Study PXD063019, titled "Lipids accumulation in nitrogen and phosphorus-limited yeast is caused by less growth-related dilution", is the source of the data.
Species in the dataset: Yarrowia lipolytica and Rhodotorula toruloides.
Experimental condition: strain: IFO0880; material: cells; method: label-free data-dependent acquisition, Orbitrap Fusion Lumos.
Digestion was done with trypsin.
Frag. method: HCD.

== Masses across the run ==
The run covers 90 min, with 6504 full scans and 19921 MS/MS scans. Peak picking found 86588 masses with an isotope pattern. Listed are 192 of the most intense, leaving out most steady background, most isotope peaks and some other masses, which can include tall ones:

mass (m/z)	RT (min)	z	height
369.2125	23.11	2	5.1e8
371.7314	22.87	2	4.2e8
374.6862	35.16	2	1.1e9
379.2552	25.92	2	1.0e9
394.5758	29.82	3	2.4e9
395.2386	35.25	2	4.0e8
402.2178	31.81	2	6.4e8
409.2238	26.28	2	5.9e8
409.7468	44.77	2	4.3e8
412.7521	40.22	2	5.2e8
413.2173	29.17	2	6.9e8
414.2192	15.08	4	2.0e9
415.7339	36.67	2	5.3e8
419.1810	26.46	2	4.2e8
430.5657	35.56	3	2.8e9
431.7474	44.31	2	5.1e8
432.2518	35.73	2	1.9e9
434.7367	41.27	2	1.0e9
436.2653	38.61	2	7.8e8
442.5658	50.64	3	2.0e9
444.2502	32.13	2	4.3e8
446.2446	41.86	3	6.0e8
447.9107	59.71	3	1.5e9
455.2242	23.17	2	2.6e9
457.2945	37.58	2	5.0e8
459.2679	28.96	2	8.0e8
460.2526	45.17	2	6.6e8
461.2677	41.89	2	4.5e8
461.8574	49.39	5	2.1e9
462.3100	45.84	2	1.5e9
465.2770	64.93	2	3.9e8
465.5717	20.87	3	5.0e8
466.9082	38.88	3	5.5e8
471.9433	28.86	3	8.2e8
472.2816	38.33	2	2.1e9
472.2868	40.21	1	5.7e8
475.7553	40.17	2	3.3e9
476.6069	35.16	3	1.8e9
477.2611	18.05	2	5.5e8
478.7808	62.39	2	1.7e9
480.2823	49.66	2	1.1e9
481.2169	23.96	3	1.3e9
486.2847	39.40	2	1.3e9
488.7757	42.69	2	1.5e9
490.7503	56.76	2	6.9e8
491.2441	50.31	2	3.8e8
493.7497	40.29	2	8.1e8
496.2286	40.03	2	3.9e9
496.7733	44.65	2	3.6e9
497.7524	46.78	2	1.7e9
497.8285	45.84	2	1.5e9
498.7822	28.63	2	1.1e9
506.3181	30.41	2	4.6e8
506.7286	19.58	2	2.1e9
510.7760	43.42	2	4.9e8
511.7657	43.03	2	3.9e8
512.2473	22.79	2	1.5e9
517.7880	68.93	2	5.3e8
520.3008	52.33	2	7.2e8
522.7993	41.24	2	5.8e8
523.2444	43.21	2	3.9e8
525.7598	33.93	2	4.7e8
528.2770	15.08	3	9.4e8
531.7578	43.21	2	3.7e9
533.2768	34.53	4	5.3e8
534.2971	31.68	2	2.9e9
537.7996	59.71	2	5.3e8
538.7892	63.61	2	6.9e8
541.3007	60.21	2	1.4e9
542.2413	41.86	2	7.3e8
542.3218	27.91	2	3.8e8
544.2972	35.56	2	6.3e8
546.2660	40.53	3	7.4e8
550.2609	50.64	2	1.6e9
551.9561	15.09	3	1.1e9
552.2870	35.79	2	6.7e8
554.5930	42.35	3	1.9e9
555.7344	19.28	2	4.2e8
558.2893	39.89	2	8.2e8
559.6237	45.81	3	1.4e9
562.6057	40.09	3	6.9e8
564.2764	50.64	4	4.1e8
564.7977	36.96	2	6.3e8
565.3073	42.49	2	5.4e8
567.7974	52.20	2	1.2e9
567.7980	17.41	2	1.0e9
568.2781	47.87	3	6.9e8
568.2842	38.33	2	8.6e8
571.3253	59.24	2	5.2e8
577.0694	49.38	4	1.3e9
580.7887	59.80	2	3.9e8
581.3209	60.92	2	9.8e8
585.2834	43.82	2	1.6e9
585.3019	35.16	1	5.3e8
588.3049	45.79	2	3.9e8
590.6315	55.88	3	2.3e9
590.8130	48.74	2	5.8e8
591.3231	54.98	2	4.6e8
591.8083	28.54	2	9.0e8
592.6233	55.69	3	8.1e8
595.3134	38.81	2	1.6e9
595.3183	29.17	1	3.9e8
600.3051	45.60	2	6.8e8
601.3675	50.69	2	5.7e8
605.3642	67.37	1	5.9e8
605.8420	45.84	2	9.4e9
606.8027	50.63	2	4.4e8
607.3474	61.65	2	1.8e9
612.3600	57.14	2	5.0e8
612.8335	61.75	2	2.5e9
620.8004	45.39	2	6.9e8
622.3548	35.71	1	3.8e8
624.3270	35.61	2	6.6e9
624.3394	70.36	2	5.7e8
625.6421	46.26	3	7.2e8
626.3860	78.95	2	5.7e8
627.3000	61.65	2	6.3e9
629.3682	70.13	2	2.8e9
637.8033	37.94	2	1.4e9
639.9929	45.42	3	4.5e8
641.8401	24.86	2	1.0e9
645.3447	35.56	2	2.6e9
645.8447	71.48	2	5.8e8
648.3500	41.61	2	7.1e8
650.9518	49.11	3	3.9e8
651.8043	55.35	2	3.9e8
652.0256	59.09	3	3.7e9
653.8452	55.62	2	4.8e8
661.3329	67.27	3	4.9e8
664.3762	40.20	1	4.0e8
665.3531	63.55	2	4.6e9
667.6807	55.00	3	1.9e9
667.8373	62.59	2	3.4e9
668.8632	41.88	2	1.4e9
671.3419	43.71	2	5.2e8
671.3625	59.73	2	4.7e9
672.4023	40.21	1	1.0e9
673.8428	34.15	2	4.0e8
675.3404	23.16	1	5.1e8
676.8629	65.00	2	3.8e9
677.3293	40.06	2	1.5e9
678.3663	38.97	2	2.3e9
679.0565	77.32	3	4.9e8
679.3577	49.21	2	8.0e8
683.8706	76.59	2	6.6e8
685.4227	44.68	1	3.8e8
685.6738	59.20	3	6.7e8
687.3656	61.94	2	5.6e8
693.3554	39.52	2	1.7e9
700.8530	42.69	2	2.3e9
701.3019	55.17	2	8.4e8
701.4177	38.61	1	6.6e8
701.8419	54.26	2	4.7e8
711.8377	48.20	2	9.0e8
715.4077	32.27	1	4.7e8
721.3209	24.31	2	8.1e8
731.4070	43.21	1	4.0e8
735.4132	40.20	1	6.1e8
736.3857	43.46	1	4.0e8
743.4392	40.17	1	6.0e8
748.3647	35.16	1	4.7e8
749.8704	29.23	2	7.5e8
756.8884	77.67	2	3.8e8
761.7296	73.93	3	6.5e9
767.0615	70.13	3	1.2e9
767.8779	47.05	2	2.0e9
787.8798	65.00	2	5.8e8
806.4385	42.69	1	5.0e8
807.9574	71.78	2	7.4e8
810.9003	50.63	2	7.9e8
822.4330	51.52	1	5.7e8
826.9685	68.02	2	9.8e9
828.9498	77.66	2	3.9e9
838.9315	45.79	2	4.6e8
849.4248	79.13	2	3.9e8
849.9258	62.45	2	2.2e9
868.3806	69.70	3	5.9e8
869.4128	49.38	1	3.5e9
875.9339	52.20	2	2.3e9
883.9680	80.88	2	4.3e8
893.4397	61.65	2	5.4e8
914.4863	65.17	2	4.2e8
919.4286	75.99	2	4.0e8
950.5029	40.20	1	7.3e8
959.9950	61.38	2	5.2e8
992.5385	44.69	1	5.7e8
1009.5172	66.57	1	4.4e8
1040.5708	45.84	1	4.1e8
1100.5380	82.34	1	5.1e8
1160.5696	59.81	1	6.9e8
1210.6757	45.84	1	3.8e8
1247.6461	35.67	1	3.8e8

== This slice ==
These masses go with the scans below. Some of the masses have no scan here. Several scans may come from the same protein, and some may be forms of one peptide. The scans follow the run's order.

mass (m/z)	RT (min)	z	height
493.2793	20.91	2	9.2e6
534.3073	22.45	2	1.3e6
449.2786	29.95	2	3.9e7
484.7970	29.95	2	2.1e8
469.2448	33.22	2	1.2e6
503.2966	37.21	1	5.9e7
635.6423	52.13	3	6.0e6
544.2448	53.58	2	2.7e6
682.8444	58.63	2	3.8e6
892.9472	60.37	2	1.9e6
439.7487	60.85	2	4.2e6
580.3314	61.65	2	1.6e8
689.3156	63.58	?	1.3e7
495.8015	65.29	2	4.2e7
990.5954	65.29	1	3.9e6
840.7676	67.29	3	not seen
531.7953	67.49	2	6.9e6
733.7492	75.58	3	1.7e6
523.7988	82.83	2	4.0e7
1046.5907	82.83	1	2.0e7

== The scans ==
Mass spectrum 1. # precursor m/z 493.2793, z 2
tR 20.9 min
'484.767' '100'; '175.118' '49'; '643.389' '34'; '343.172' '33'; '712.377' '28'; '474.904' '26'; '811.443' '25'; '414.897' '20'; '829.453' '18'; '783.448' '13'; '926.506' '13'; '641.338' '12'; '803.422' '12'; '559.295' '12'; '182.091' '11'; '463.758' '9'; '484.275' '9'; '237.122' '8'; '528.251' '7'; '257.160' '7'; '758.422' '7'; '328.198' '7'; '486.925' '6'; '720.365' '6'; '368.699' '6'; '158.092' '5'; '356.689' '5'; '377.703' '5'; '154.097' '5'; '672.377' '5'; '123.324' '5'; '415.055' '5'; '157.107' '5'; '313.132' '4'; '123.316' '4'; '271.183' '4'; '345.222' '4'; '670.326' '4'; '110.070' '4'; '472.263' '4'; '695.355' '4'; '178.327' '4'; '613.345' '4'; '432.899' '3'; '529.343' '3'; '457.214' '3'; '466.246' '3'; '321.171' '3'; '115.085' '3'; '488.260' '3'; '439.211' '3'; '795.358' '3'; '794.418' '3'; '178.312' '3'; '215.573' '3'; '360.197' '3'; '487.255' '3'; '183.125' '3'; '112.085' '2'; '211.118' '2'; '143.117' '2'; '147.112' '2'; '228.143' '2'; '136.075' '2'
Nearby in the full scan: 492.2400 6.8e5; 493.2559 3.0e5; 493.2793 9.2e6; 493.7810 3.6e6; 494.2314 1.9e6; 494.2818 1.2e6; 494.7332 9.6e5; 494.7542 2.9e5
Top hit: RADNALAVR, probability 99%
Fragment ions:
y1	175.12
y3	345.22
y5	529.34
y6	643.39
y7	758.42
y8	829.45
b2	228.14
b3	343.17
b4	457.21
b5	528.25
b6	641.34
b6++	321.17
b7	712.38
b7++	356.69
b8	811.44
y1-H2O	157.11
y1-NH3	158.09
y2-NH3	257.16
y3-NH3	328.20
b2-NH3	211.12
b4-H2O	439.21
b7-NH3	695.36
b8-NH3	794.42
a8	783.45
p-H2O++	484.28
p-NH3++	484.77
imm R-NH3	112.09

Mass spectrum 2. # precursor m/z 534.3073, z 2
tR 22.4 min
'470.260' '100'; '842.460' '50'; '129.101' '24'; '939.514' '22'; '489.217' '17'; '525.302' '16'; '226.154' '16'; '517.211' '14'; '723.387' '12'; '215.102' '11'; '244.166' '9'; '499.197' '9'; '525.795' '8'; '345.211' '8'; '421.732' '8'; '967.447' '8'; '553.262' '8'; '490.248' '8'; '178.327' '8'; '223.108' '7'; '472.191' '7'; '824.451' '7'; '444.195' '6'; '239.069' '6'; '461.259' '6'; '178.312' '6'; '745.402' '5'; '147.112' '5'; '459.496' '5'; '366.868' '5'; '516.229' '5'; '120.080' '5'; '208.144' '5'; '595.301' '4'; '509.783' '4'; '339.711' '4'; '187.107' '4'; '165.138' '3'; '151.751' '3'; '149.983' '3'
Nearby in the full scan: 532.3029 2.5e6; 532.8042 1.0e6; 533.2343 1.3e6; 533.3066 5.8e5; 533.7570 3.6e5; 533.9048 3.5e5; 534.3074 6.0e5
Top hit: KPPATIDTPK, probability 99%
Fragment ions:
y1	147.11
y2	244.17
y3	345.21
y7	745.40
y8	842.46
y8++	421.73
y9	939.51
y9++	470.26
b2	226.15
b8	824.45
b9++	461.26
y1-H2O	129.10
b2-H2O	208.14
p-H2O++	525.30
p-NH3++	525.80

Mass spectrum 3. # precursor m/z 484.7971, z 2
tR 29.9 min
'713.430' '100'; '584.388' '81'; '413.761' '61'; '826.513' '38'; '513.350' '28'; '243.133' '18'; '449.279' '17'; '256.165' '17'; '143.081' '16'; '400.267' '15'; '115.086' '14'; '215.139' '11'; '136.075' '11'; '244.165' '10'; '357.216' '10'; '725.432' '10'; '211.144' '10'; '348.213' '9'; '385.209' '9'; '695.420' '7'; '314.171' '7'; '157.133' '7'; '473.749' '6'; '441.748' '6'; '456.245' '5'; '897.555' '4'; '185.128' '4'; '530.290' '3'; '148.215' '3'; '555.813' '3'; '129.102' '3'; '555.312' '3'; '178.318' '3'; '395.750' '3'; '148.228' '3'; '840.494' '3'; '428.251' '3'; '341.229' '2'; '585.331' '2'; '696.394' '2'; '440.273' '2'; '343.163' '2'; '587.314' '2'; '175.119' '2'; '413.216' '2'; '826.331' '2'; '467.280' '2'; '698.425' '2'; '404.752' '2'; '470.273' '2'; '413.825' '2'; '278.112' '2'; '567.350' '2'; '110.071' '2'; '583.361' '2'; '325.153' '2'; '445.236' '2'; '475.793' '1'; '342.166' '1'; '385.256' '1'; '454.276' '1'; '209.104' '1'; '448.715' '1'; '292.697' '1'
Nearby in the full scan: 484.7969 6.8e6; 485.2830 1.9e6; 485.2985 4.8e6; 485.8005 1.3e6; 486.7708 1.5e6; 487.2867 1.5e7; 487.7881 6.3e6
Top hit: AALEAIRPK, probability 99%
Fragment ions:
y2	244.17
y3	400.27
y4	513.35
y5	584.39
y5++	292.70
y6	713.43
y6++	357.22
y7	826.51
y7++	413.76
y8	897.56
y8++	449.28
b2	143.08
b3	256.17
b4	385.21
b5	456.25
b7	725.43
y1-H2O	129.10
y6-H2O	695.42
y6-H2O++	348.21
y7-H2O++	404.75
y8-H2O++	440.27
a2	115.09
a5	428.25
p-H2O++	475.79
int(AL-CO)	157.13
int(AL)	185.13
int(LE-CO)	215.14
int(LE)	243.13
int(ALE)	314.17
int(AIR)	341.23
int(EAIR)	470.27

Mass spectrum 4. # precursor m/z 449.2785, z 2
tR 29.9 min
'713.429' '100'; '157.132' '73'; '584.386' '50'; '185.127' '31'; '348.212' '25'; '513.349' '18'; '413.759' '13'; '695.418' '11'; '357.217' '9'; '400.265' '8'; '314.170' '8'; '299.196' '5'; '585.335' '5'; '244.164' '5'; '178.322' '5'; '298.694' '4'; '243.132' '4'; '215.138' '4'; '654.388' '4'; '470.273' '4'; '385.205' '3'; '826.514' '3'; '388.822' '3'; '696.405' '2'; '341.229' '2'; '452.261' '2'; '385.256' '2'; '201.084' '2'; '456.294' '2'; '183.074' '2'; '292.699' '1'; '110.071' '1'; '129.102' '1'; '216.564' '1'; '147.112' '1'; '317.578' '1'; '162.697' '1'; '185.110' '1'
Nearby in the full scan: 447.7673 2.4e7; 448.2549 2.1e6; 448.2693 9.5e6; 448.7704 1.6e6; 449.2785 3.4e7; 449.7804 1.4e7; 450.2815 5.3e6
Compared with scan 3, this peptide measures about 71.04 Da lighter. The two peak together, so the shorter may have broken off the longer in the ion source. Shared peaks include scan 3's y3, y4, y5, y5++, y6, y6++, y7 and y7++. Moved by the same mass: that scan's b3 to 185.13 (b2 here), b4 to 314.17 (b3 here), b5 to 385.21 (b4 here), b7 to 654.39 (b6 here).
Top hit: ALEAIRPK, probability 99%
Fragment ions:
y1	147.11
y2	244.16
y3	400.27
y4	513.35
y5	584.39
y5++	292.70
y6	713.43
y6++	357.22
y7	826.51
y7++	413.76
b2	185.13
b3	314.17
b4	385.21
b6	654.39
y1-H2O	129.10
y6-H2O	695.42
y6-NH3	696.41
y6-H2O++	348.21
a2	157.13
int(EA-H2O)	183.07
int(EA)	201.08
int(LE-CO)	215.14
int(LE)	243.13
int(AIR)	341.23
int(EAIR)	470.27

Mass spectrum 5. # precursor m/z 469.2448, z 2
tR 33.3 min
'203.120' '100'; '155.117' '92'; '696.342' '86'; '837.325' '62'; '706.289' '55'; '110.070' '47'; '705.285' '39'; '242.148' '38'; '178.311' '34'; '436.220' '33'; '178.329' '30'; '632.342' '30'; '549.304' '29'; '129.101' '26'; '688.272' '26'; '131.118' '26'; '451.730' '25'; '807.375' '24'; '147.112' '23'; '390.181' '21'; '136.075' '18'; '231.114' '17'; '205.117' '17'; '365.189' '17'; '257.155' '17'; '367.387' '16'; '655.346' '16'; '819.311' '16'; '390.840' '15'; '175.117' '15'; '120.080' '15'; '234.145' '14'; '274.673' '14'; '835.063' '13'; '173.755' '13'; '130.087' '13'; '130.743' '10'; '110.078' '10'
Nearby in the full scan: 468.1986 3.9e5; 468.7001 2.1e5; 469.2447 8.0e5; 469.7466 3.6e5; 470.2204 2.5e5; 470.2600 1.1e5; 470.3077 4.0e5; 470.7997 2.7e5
Top hit: LQM[+15.9949]LAMSK, probability 99%
Fragment ions:
y1	147.11
y2	234.15
y3	365.19
y4	436.22
y5	549.30
y6	696.34
b2	242.15
y1-H2O	129.10
y1-NH3	130.09
y6-CH4SO	632.34
y7-NH3	807.38

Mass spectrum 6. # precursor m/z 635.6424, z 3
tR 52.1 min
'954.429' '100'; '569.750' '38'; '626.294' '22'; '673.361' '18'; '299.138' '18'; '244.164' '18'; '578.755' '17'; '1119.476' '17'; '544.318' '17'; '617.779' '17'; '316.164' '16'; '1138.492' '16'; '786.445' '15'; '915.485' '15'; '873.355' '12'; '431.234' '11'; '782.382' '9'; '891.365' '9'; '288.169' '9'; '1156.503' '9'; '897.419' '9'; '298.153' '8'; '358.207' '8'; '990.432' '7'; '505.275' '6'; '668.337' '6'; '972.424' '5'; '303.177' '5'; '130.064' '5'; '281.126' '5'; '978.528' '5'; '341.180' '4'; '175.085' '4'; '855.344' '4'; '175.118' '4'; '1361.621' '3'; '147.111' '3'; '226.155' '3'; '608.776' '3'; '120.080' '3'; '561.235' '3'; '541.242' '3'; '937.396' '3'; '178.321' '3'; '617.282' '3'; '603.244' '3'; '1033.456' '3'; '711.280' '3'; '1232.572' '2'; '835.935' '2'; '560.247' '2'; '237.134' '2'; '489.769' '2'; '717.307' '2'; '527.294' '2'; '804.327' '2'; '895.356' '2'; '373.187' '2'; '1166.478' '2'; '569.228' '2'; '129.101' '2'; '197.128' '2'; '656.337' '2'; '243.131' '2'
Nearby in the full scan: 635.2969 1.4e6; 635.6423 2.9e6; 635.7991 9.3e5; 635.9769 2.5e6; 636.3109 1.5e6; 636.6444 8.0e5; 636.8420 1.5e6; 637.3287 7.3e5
Top hit: IMHGYDSSVELELQQR, probability 99%
Fragment ions:
y1	175.12
y2	303.18
y3	431.23
y4	544.32
y5	673.36
y6	786.45
y7	915.49
b6	717.31
b7	804.33
b8	891.37
b9	990.43
b10	1119.48
b10++	560.25
b11	1232.57
y4-NH3	527.29
y5-NH3	656.34
b8-H2O	873.36
b9-H2O	972.42

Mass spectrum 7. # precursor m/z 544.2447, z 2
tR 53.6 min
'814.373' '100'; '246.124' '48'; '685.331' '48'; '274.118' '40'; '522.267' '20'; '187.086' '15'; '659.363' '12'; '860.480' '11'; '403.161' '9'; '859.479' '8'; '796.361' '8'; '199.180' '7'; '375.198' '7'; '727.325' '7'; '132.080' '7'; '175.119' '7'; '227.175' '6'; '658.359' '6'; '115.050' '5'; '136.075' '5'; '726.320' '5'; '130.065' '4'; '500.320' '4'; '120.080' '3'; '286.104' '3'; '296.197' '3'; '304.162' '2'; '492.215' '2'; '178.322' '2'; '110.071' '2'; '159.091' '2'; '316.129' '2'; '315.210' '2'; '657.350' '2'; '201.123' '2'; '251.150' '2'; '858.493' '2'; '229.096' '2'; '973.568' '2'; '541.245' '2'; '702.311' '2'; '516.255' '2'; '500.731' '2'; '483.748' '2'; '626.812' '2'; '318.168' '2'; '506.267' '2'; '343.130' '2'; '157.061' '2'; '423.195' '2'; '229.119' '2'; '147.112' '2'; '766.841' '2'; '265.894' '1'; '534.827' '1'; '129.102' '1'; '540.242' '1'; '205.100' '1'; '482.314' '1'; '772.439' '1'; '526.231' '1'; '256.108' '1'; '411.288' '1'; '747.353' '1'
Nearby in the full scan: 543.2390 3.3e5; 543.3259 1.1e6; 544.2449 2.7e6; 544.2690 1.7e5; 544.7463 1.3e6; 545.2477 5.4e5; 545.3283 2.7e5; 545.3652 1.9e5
Top hit: SWEYFAER, probability 99%
Fragment ions:
y1	175.12
y2	304.16
y3	375.20
y4	522.27
y5	685.33
y6	814.37
y7++	500.73
b2	274.12
b3	403.16
y6-H2O	796.36
y7-NH3++	492.22
b2-H2O	256.11
a2	246.12
int(WE)	316.13
imm F	120.08
imm Y	136.08
imm W	159.09

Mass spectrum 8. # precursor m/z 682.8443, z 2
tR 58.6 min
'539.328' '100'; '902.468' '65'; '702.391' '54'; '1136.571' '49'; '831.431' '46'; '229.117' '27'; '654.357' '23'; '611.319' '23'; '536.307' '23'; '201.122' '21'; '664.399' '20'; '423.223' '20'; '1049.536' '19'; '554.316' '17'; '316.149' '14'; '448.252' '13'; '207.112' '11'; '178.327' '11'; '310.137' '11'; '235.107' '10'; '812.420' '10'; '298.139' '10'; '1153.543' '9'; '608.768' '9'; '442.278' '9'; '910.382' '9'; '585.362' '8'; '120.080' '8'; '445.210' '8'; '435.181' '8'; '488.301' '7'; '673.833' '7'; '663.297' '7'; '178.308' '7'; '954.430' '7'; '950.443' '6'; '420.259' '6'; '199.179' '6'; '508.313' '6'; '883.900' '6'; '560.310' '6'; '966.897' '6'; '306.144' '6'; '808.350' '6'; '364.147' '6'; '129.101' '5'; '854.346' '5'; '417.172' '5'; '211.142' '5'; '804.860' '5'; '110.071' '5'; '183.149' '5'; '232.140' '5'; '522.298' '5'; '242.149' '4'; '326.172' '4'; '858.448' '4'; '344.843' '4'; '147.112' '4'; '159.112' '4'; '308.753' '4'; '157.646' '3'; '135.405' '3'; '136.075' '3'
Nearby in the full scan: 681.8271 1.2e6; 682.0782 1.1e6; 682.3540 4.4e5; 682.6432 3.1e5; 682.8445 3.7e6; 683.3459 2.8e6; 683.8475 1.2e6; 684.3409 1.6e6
Top hit: unassigned

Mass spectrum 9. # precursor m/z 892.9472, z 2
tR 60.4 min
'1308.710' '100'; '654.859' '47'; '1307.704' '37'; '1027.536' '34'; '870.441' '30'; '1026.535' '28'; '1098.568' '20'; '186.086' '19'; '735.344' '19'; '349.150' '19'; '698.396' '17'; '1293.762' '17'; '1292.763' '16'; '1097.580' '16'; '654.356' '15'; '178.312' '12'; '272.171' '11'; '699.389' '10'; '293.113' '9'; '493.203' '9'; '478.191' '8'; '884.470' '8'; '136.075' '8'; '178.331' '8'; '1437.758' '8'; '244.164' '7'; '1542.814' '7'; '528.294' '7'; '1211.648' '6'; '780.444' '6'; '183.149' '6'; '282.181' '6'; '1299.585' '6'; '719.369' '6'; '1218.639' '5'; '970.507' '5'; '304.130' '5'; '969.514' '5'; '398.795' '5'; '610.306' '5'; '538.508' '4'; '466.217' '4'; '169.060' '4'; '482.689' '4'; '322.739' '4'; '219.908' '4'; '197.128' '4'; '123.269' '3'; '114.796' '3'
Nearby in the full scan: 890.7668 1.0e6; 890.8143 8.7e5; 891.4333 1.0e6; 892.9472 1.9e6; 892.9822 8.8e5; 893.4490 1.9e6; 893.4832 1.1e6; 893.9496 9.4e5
Top hit: ANYEPLAGVGN[+0.9840]GLGAQPR, probability 98%
Fragment ions:
y2	272.17
y5	528.29
y7	698.40
y9	870.44
y10	969.51
y11	1026.54
y12	1097.58
y14	1307.70
y14++	654.36
b2	186.09
b3	349.15
b4	478.19
b2-NH3	169.06
int(PLA)	282.18
imm Y	136.08
y11 isotope	1027.54

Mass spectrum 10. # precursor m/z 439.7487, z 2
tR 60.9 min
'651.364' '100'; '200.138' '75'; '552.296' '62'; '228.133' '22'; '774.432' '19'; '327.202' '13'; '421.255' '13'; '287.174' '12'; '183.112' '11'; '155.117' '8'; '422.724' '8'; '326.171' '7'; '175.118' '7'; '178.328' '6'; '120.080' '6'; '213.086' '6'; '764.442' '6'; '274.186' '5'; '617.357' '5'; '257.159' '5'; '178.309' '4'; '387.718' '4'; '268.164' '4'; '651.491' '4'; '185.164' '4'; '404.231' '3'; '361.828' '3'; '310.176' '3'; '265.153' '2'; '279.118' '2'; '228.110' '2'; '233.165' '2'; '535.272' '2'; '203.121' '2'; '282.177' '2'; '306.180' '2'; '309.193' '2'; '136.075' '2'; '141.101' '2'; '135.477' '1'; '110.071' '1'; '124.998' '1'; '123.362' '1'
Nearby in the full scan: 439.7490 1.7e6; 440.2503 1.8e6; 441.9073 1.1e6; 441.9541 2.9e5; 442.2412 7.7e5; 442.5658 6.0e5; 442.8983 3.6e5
Top hit: NLVMFVR, probability 99%
Fragment ions:
y1	175.12
y2	274.19
y3	421.26
y4	552.30
y5	651.36
y6	764.44
b2	228.13
b3	327.20
y2-NH3	257.16
y3-NH3	404.23
y4-NH3	535.27
b3-H2O	309.19
b3-NH3	310.18
a2	200.14
int(MF)	279.12
imm F	120.08

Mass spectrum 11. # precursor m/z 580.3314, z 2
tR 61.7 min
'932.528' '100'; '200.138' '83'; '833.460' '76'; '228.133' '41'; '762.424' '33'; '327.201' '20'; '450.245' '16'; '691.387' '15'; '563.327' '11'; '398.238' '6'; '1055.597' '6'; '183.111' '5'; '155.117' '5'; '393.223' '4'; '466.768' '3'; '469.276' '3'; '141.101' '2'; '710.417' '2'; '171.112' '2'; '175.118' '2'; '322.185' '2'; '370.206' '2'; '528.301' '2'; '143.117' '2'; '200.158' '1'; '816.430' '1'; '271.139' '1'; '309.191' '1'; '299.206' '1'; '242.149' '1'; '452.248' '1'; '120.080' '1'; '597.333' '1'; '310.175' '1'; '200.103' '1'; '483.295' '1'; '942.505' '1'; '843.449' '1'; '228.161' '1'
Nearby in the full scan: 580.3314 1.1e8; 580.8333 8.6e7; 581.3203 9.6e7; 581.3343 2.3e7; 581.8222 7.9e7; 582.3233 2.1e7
Top hit: NIVAAQLGAFR, probability 99%
Fragment ions:
y1	175.12
y2	322.19
y3	393.22
y4	450.25
y5	563.33
y6	691.39
y7	762.42
y8	833.46
y9	932.53
y9++	466.77
b2	228.13
b3	327.20
b4	398.24
b5	469.28
b6	597.33
b7	710.42
y8-NH3	816.43
b3-H2O	309.19
b3-NH3	310.18
b5-NH3	452.25
a2	200.14
a3	299.21
int(VA-CO)	143.12
int(VA)	171.11
int(AQ)	200.10
int(QL)	242.15
int(AAQ)	271.14
int(VAAQ)	370.21
imm F	120.08

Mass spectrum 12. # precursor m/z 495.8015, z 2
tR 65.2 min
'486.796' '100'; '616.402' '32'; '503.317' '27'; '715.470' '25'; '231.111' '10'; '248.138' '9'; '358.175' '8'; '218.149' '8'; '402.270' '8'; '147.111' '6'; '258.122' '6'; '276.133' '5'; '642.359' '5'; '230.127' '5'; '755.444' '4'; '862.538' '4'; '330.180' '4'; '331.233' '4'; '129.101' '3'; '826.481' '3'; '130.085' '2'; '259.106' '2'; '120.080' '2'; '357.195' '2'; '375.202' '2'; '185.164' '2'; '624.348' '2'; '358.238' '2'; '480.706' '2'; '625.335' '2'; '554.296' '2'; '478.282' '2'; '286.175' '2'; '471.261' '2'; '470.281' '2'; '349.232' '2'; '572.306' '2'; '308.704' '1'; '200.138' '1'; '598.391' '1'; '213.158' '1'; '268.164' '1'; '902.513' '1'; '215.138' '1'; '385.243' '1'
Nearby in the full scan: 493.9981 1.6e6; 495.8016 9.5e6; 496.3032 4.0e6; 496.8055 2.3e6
Top hit: QFVLTALAK, probability 99%
Fragment ions:
y1	147.11
y2	218.15
y3	331.23
y4	402.27
y5	503.32
y6	616.40
y6++	308.70
y7	715.47
y7++	358.24
y8	862.54
b2	276.13
b3	375.20
y1-H2O	129.10
y1-NH3	130.09
y2-H2O	200.14
y4-NH3	385.24
y6-H2O	598.39
y7-H2O++	349.23
b2-H2O	258.12
b2-NH3	259.11
b3-H2O	357.20
b3-NH3	358.18
b4-NH3	471.26
b5-NH3	572.31
b6-H2O	642.36
b7-H2O	755.44
b8-H2O	826.48
a2	248.14
p-H2O++	486.80
int(VL-CO)	185.16
int(VL)	213.16
int(LT)	215.14
int(LTA-H2O)	268.16
int(LTA)	286.18
imm F	120.08

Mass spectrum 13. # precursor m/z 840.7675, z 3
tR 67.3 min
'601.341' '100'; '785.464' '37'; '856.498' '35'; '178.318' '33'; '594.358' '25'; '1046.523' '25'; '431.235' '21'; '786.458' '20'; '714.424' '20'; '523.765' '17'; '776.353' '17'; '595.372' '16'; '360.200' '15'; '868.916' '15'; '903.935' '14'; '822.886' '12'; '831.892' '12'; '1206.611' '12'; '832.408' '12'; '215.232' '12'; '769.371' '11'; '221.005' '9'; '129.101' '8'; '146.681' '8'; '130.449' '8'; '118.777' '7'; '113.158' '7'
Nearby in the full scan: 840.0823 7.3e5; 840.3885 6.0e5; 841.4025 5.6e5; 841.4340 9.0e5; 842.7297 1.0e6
Top hit: KPSPLAPDSPSETEDLAALGIAQGR, probability 90%
Fragment ions:
y3	360.20
y4	431.24
y6	601.34
y7	714.42
y8	785.46
y9	856.50
b6	594.36
b12	1206.61
b15++	776.35
b18++	903.94

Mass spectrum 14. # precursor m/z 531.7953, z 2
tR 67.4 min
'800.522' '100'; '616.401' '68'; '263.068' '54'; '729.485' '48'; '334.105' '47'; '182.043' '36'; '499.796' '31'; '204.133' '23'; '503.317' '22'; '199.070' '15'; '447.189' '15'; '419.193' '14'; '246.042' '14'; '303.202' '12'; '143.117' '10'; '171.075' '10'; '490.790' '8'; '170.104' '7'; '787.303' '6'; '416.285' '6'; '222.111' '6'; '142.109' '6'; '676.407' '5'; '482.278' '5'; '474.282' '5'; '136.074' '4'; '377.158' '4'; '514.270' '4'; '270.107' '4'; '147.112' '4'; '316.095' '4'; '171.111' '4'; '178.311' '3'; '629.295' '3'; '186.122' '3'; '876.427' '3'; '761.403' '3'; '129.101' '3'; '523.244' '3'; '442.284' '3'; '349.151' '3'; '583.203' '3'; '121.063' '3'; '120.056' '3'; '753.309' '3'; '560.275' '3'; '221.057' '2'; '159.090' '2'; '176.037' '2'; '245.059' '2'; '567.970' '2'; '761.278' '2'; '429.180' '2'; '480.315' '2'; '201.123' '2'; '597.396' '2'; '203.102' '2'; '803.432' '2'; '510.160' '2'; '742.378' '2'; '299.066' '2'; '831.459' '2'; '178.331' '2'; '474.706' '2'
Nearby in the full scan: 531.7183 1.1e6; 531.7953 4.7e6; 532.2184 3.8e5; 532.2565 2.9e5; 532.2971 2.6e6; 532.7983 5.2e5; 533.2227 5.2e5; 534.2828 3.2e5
Top hit: DM[+15.9949]AILSLVGK, probability 99%
Fragment ions:
y1	147.11
y2	204.13
y3	303.20
y4	416.29
y5	503.32
y6	616.40
y7	729.49
y8	800.52
y9++	474.28
b2	263.07
b3	334.11
b4	447.19
b5	560.28
y1-H2O	129.10
y2-H2O	186.12
y9-CH4SO++	442.28
b2-CH4SO	199.07
b2-H2O	245.06
b3-CH4SO	270.11
b3-H2O	316.10
b4-H2O	429.18
b6-H2O	629.30
b7-H2O	742.38
a4	419.19
p-CH4SO++	499.80
int(LS)	201.12

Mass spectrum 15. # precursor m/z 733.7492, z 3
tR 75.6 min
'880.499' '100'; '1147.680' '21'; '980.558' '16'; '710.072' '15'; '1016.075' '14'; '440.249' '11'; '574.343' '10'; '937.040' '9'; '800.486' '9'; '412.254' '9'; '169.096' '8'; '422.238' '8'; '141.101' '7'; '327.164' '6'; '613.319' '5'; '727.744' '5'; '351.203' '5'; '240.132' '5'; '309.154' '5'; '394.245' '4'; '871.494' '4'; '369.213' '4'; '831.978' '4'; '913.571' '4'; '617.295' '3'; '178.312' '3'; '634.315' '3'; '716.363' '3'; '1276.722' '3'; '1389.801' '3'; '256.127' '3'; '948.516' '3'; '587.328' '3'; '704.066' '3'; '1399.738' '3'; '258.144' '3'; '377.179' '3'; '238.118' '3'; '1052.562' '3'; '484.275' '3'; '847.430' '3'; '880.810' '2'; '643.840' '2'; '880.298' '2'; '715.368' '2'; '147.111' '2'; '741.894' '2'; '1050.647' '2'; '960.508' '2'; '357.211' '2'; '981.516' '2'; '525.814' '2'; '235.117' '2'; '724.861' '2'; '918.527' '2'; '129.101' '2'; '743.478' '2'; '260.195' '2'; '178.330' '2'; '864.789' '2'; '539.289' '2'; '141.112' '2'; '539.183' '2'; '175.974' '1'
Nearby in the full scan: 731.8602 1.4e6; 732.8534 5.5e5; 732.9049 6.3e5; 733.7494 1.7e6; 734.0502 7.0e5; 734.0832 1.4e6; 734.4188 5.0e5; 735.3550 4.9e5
Top hit: APASLPSSVLEPHLGPTAITIK, probability 99%
Fragment ions:
y1	147.11
y2	260.20
y8	800.49
y9	913.57
y10++	525.81
y11	1147.68
y11++	574.34
y12	1276.72
y13	1389.80
y16++	831.98
y17++	880.50
y18++	937.04
y19++	980.56
y20++	1016.08
y21+++	710.07
b2	169.10
b3	240.13
b4	327.16
b5	440.25
b11	1052.56
b13++	643.84
b14	1399.74
y1-H2O	129.10
y17-H2O++	871.49
b4-H2O	309.15
b5-H2O	422.24
a2	141.10
a5	412.25
p-H2O+++	727.74
int(PH)	235.12
int(PAS-H2O)	238.12
int(PAS)	256.13
int(PASL)	369.21
int(PSSVL)	484.28
int(PSSVLE)	613.32

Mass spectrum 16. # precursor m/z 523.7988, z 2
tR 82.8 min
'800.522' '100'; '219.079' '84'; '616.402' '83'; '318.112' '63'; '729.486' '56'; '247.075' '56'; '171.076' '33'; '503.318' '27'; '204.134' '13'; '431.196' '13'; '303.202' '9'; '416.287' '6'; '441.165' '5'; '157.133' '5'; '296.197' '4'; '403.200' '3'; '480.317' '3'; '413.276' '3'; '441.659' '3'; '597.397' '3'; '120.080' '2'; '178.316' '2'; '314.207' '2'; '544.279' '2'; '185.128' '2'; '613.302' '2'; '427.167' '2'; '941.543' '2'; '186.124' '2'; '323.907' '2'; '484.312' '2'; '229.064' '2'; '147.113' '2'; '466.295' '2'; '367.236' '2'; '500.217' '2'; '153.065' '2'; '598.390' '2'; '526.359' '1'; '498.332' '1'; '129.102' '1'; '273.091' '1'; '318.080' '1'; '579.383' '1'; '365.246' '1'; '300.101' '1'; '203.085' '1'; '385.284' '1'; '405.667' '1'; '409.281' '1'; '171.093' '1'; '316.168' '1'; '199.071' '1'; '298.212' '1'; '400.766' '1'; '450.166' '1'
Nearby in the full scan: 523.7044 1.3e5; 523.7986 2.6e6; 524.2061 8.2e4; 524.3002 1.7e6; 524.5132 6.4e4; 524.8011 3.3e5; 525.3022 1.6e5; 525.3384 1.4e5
Against scan 14, this peptide measures about 15.99 Da lighter. Shared peaks include scan 14's y1, y2, y3, y4, y5, y6, y7 and y8. Moved by the same mass: that scan's b2 to 247.08, b3 to 318.11, b4 to 431.20, b5 to 544.28.
Top hit: DMAILSLVGK, probability 99%
Fragment ions:
y1	147.11
y2	204.13
y3	303.20
y4	416.29
y5	503.32
y6	616.40
y7	729.49
y7++	365.25
y8	800.52
y8++	400.77
b2	247.08
b3	318.11
b4	431.20
b5	544.28
y1-H2O	129.10
y2-H2O	186.12
y6-H2O	598.39
b2-H2O	229.06
b3-H2O	300.10
b6-H2O	613.30
a2	219.08
a4	403.20
int(AI-CO)	157.13
int(AI)	185.13
int(MA)	203.09
int(ILS-H2O)	296.20
int(AIL)	298.21
int(ILS)	314.21
int(MAI)	316.17
int(LSLV)	413.28

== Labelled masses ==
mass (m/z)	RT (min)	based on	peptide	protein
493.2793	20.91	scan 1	RADNALAVR	Vacuolar protein sorting-associated protein (A0A2T0AFZ5)
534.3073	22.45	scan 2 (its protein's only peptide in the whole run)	KPPATIDTPK	FGENESH: predicted gene_1.587 protein (A0A0K3CC34) (rests on one peptide)
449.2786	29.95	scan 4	ALEAIRPK	aspartate kinase (A0A0K3CCC1)
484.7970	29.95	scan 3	AALEAIRPK	aspartate kinase (A0A0K3CCC1)
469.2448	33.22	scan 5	LQM[+15.9949]LAMSK	AP-1 complex subunit gamma (A0A511KLP7)
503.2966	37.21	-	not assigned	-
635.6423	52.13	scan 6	IMHGYDSSVELELQQR	AP-1 complex subunit gamma (A0A511KLP7)
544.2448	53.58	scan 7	SWEYFAER	Vacuolar protein sorting-associated protein (A0A2T0AFZ5)
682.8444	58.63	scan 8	not assigned	-
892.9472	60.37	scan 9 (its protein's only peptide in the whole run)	ANYEPLAGVGN[+0.9840]GLGAQPR	L-lactate dehydrogenase (cytochrome) (A0A2T0A3V8) (rests on one peptide)
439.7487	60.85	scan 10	NLVMFVR	DnaJ-domain-containing protein (A0A2S9ZXB0)
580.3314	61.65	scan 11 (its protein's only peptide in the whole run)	NIVAAQLGAFR	Phosphatidate cytidylyltransferase, mitochondrial (A0A0K3CN70) (rests on one peptide)
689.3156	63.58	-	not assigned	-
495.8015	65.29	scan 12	QFVLTALAK	AP-1 complex subunit gamma (A0A511KLP7)
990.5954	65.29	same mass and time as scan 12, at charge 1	QFVLTALAK	AP-1 complex subunit gamma (A0A511KLP7)
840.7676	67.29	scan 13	KPSPLAPDSPSETEDLAALGIAQGR	DnaJ-domain-containing protein (A0A2S9ZXB0)
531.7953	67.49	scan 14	DM[+15.9949]AILSLVGK	aspartate kinase (A0A0K3CCC1)
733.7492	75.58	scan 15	APASLPSSVLEPHLGPTAITIK	aspartate kinase (A0A0K3CCC1)
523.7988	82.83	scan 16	DMAILSLVGK	aspartate kinase (A0A0K3CCC1)
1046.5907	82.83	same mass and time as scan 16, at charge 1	DMAILSLVGK	aspartate kinase (A0A0K3CCC1)

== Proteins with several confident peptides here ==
- Scans 1 and 7: 2 peptides of Vacuolar protein sorting-associated protein (AAT19DRAFT_12350, A0A2T0AFZ5). These scans cover residues 350-357 and 636-644 of its 3211 residues.
- Scans 3, 4, 14, 15 and 16: 4 peptides of aspartate kinase (FGENESH: predicted gene_6.162, A0A0K3CCC1). These scans cover residues 72-80, 417-438 and 513-522 of its 586 residues.
- Scans 5, 6 and 12: 3 peptides of AP-1 complex subunit gamma (Rt10032_c12g4813, A0A511KLP7). These scans cover residues 532-540, 557-572 and 787-794 of its 849 residues.
- Scans 10 and 13: 2 peptides of DnaJ-domain-containing protein (AAT19DRAFT_11149, A0A2S9ZXB0). These scans cover residues 241-247 and 447-471 of its 643 residues.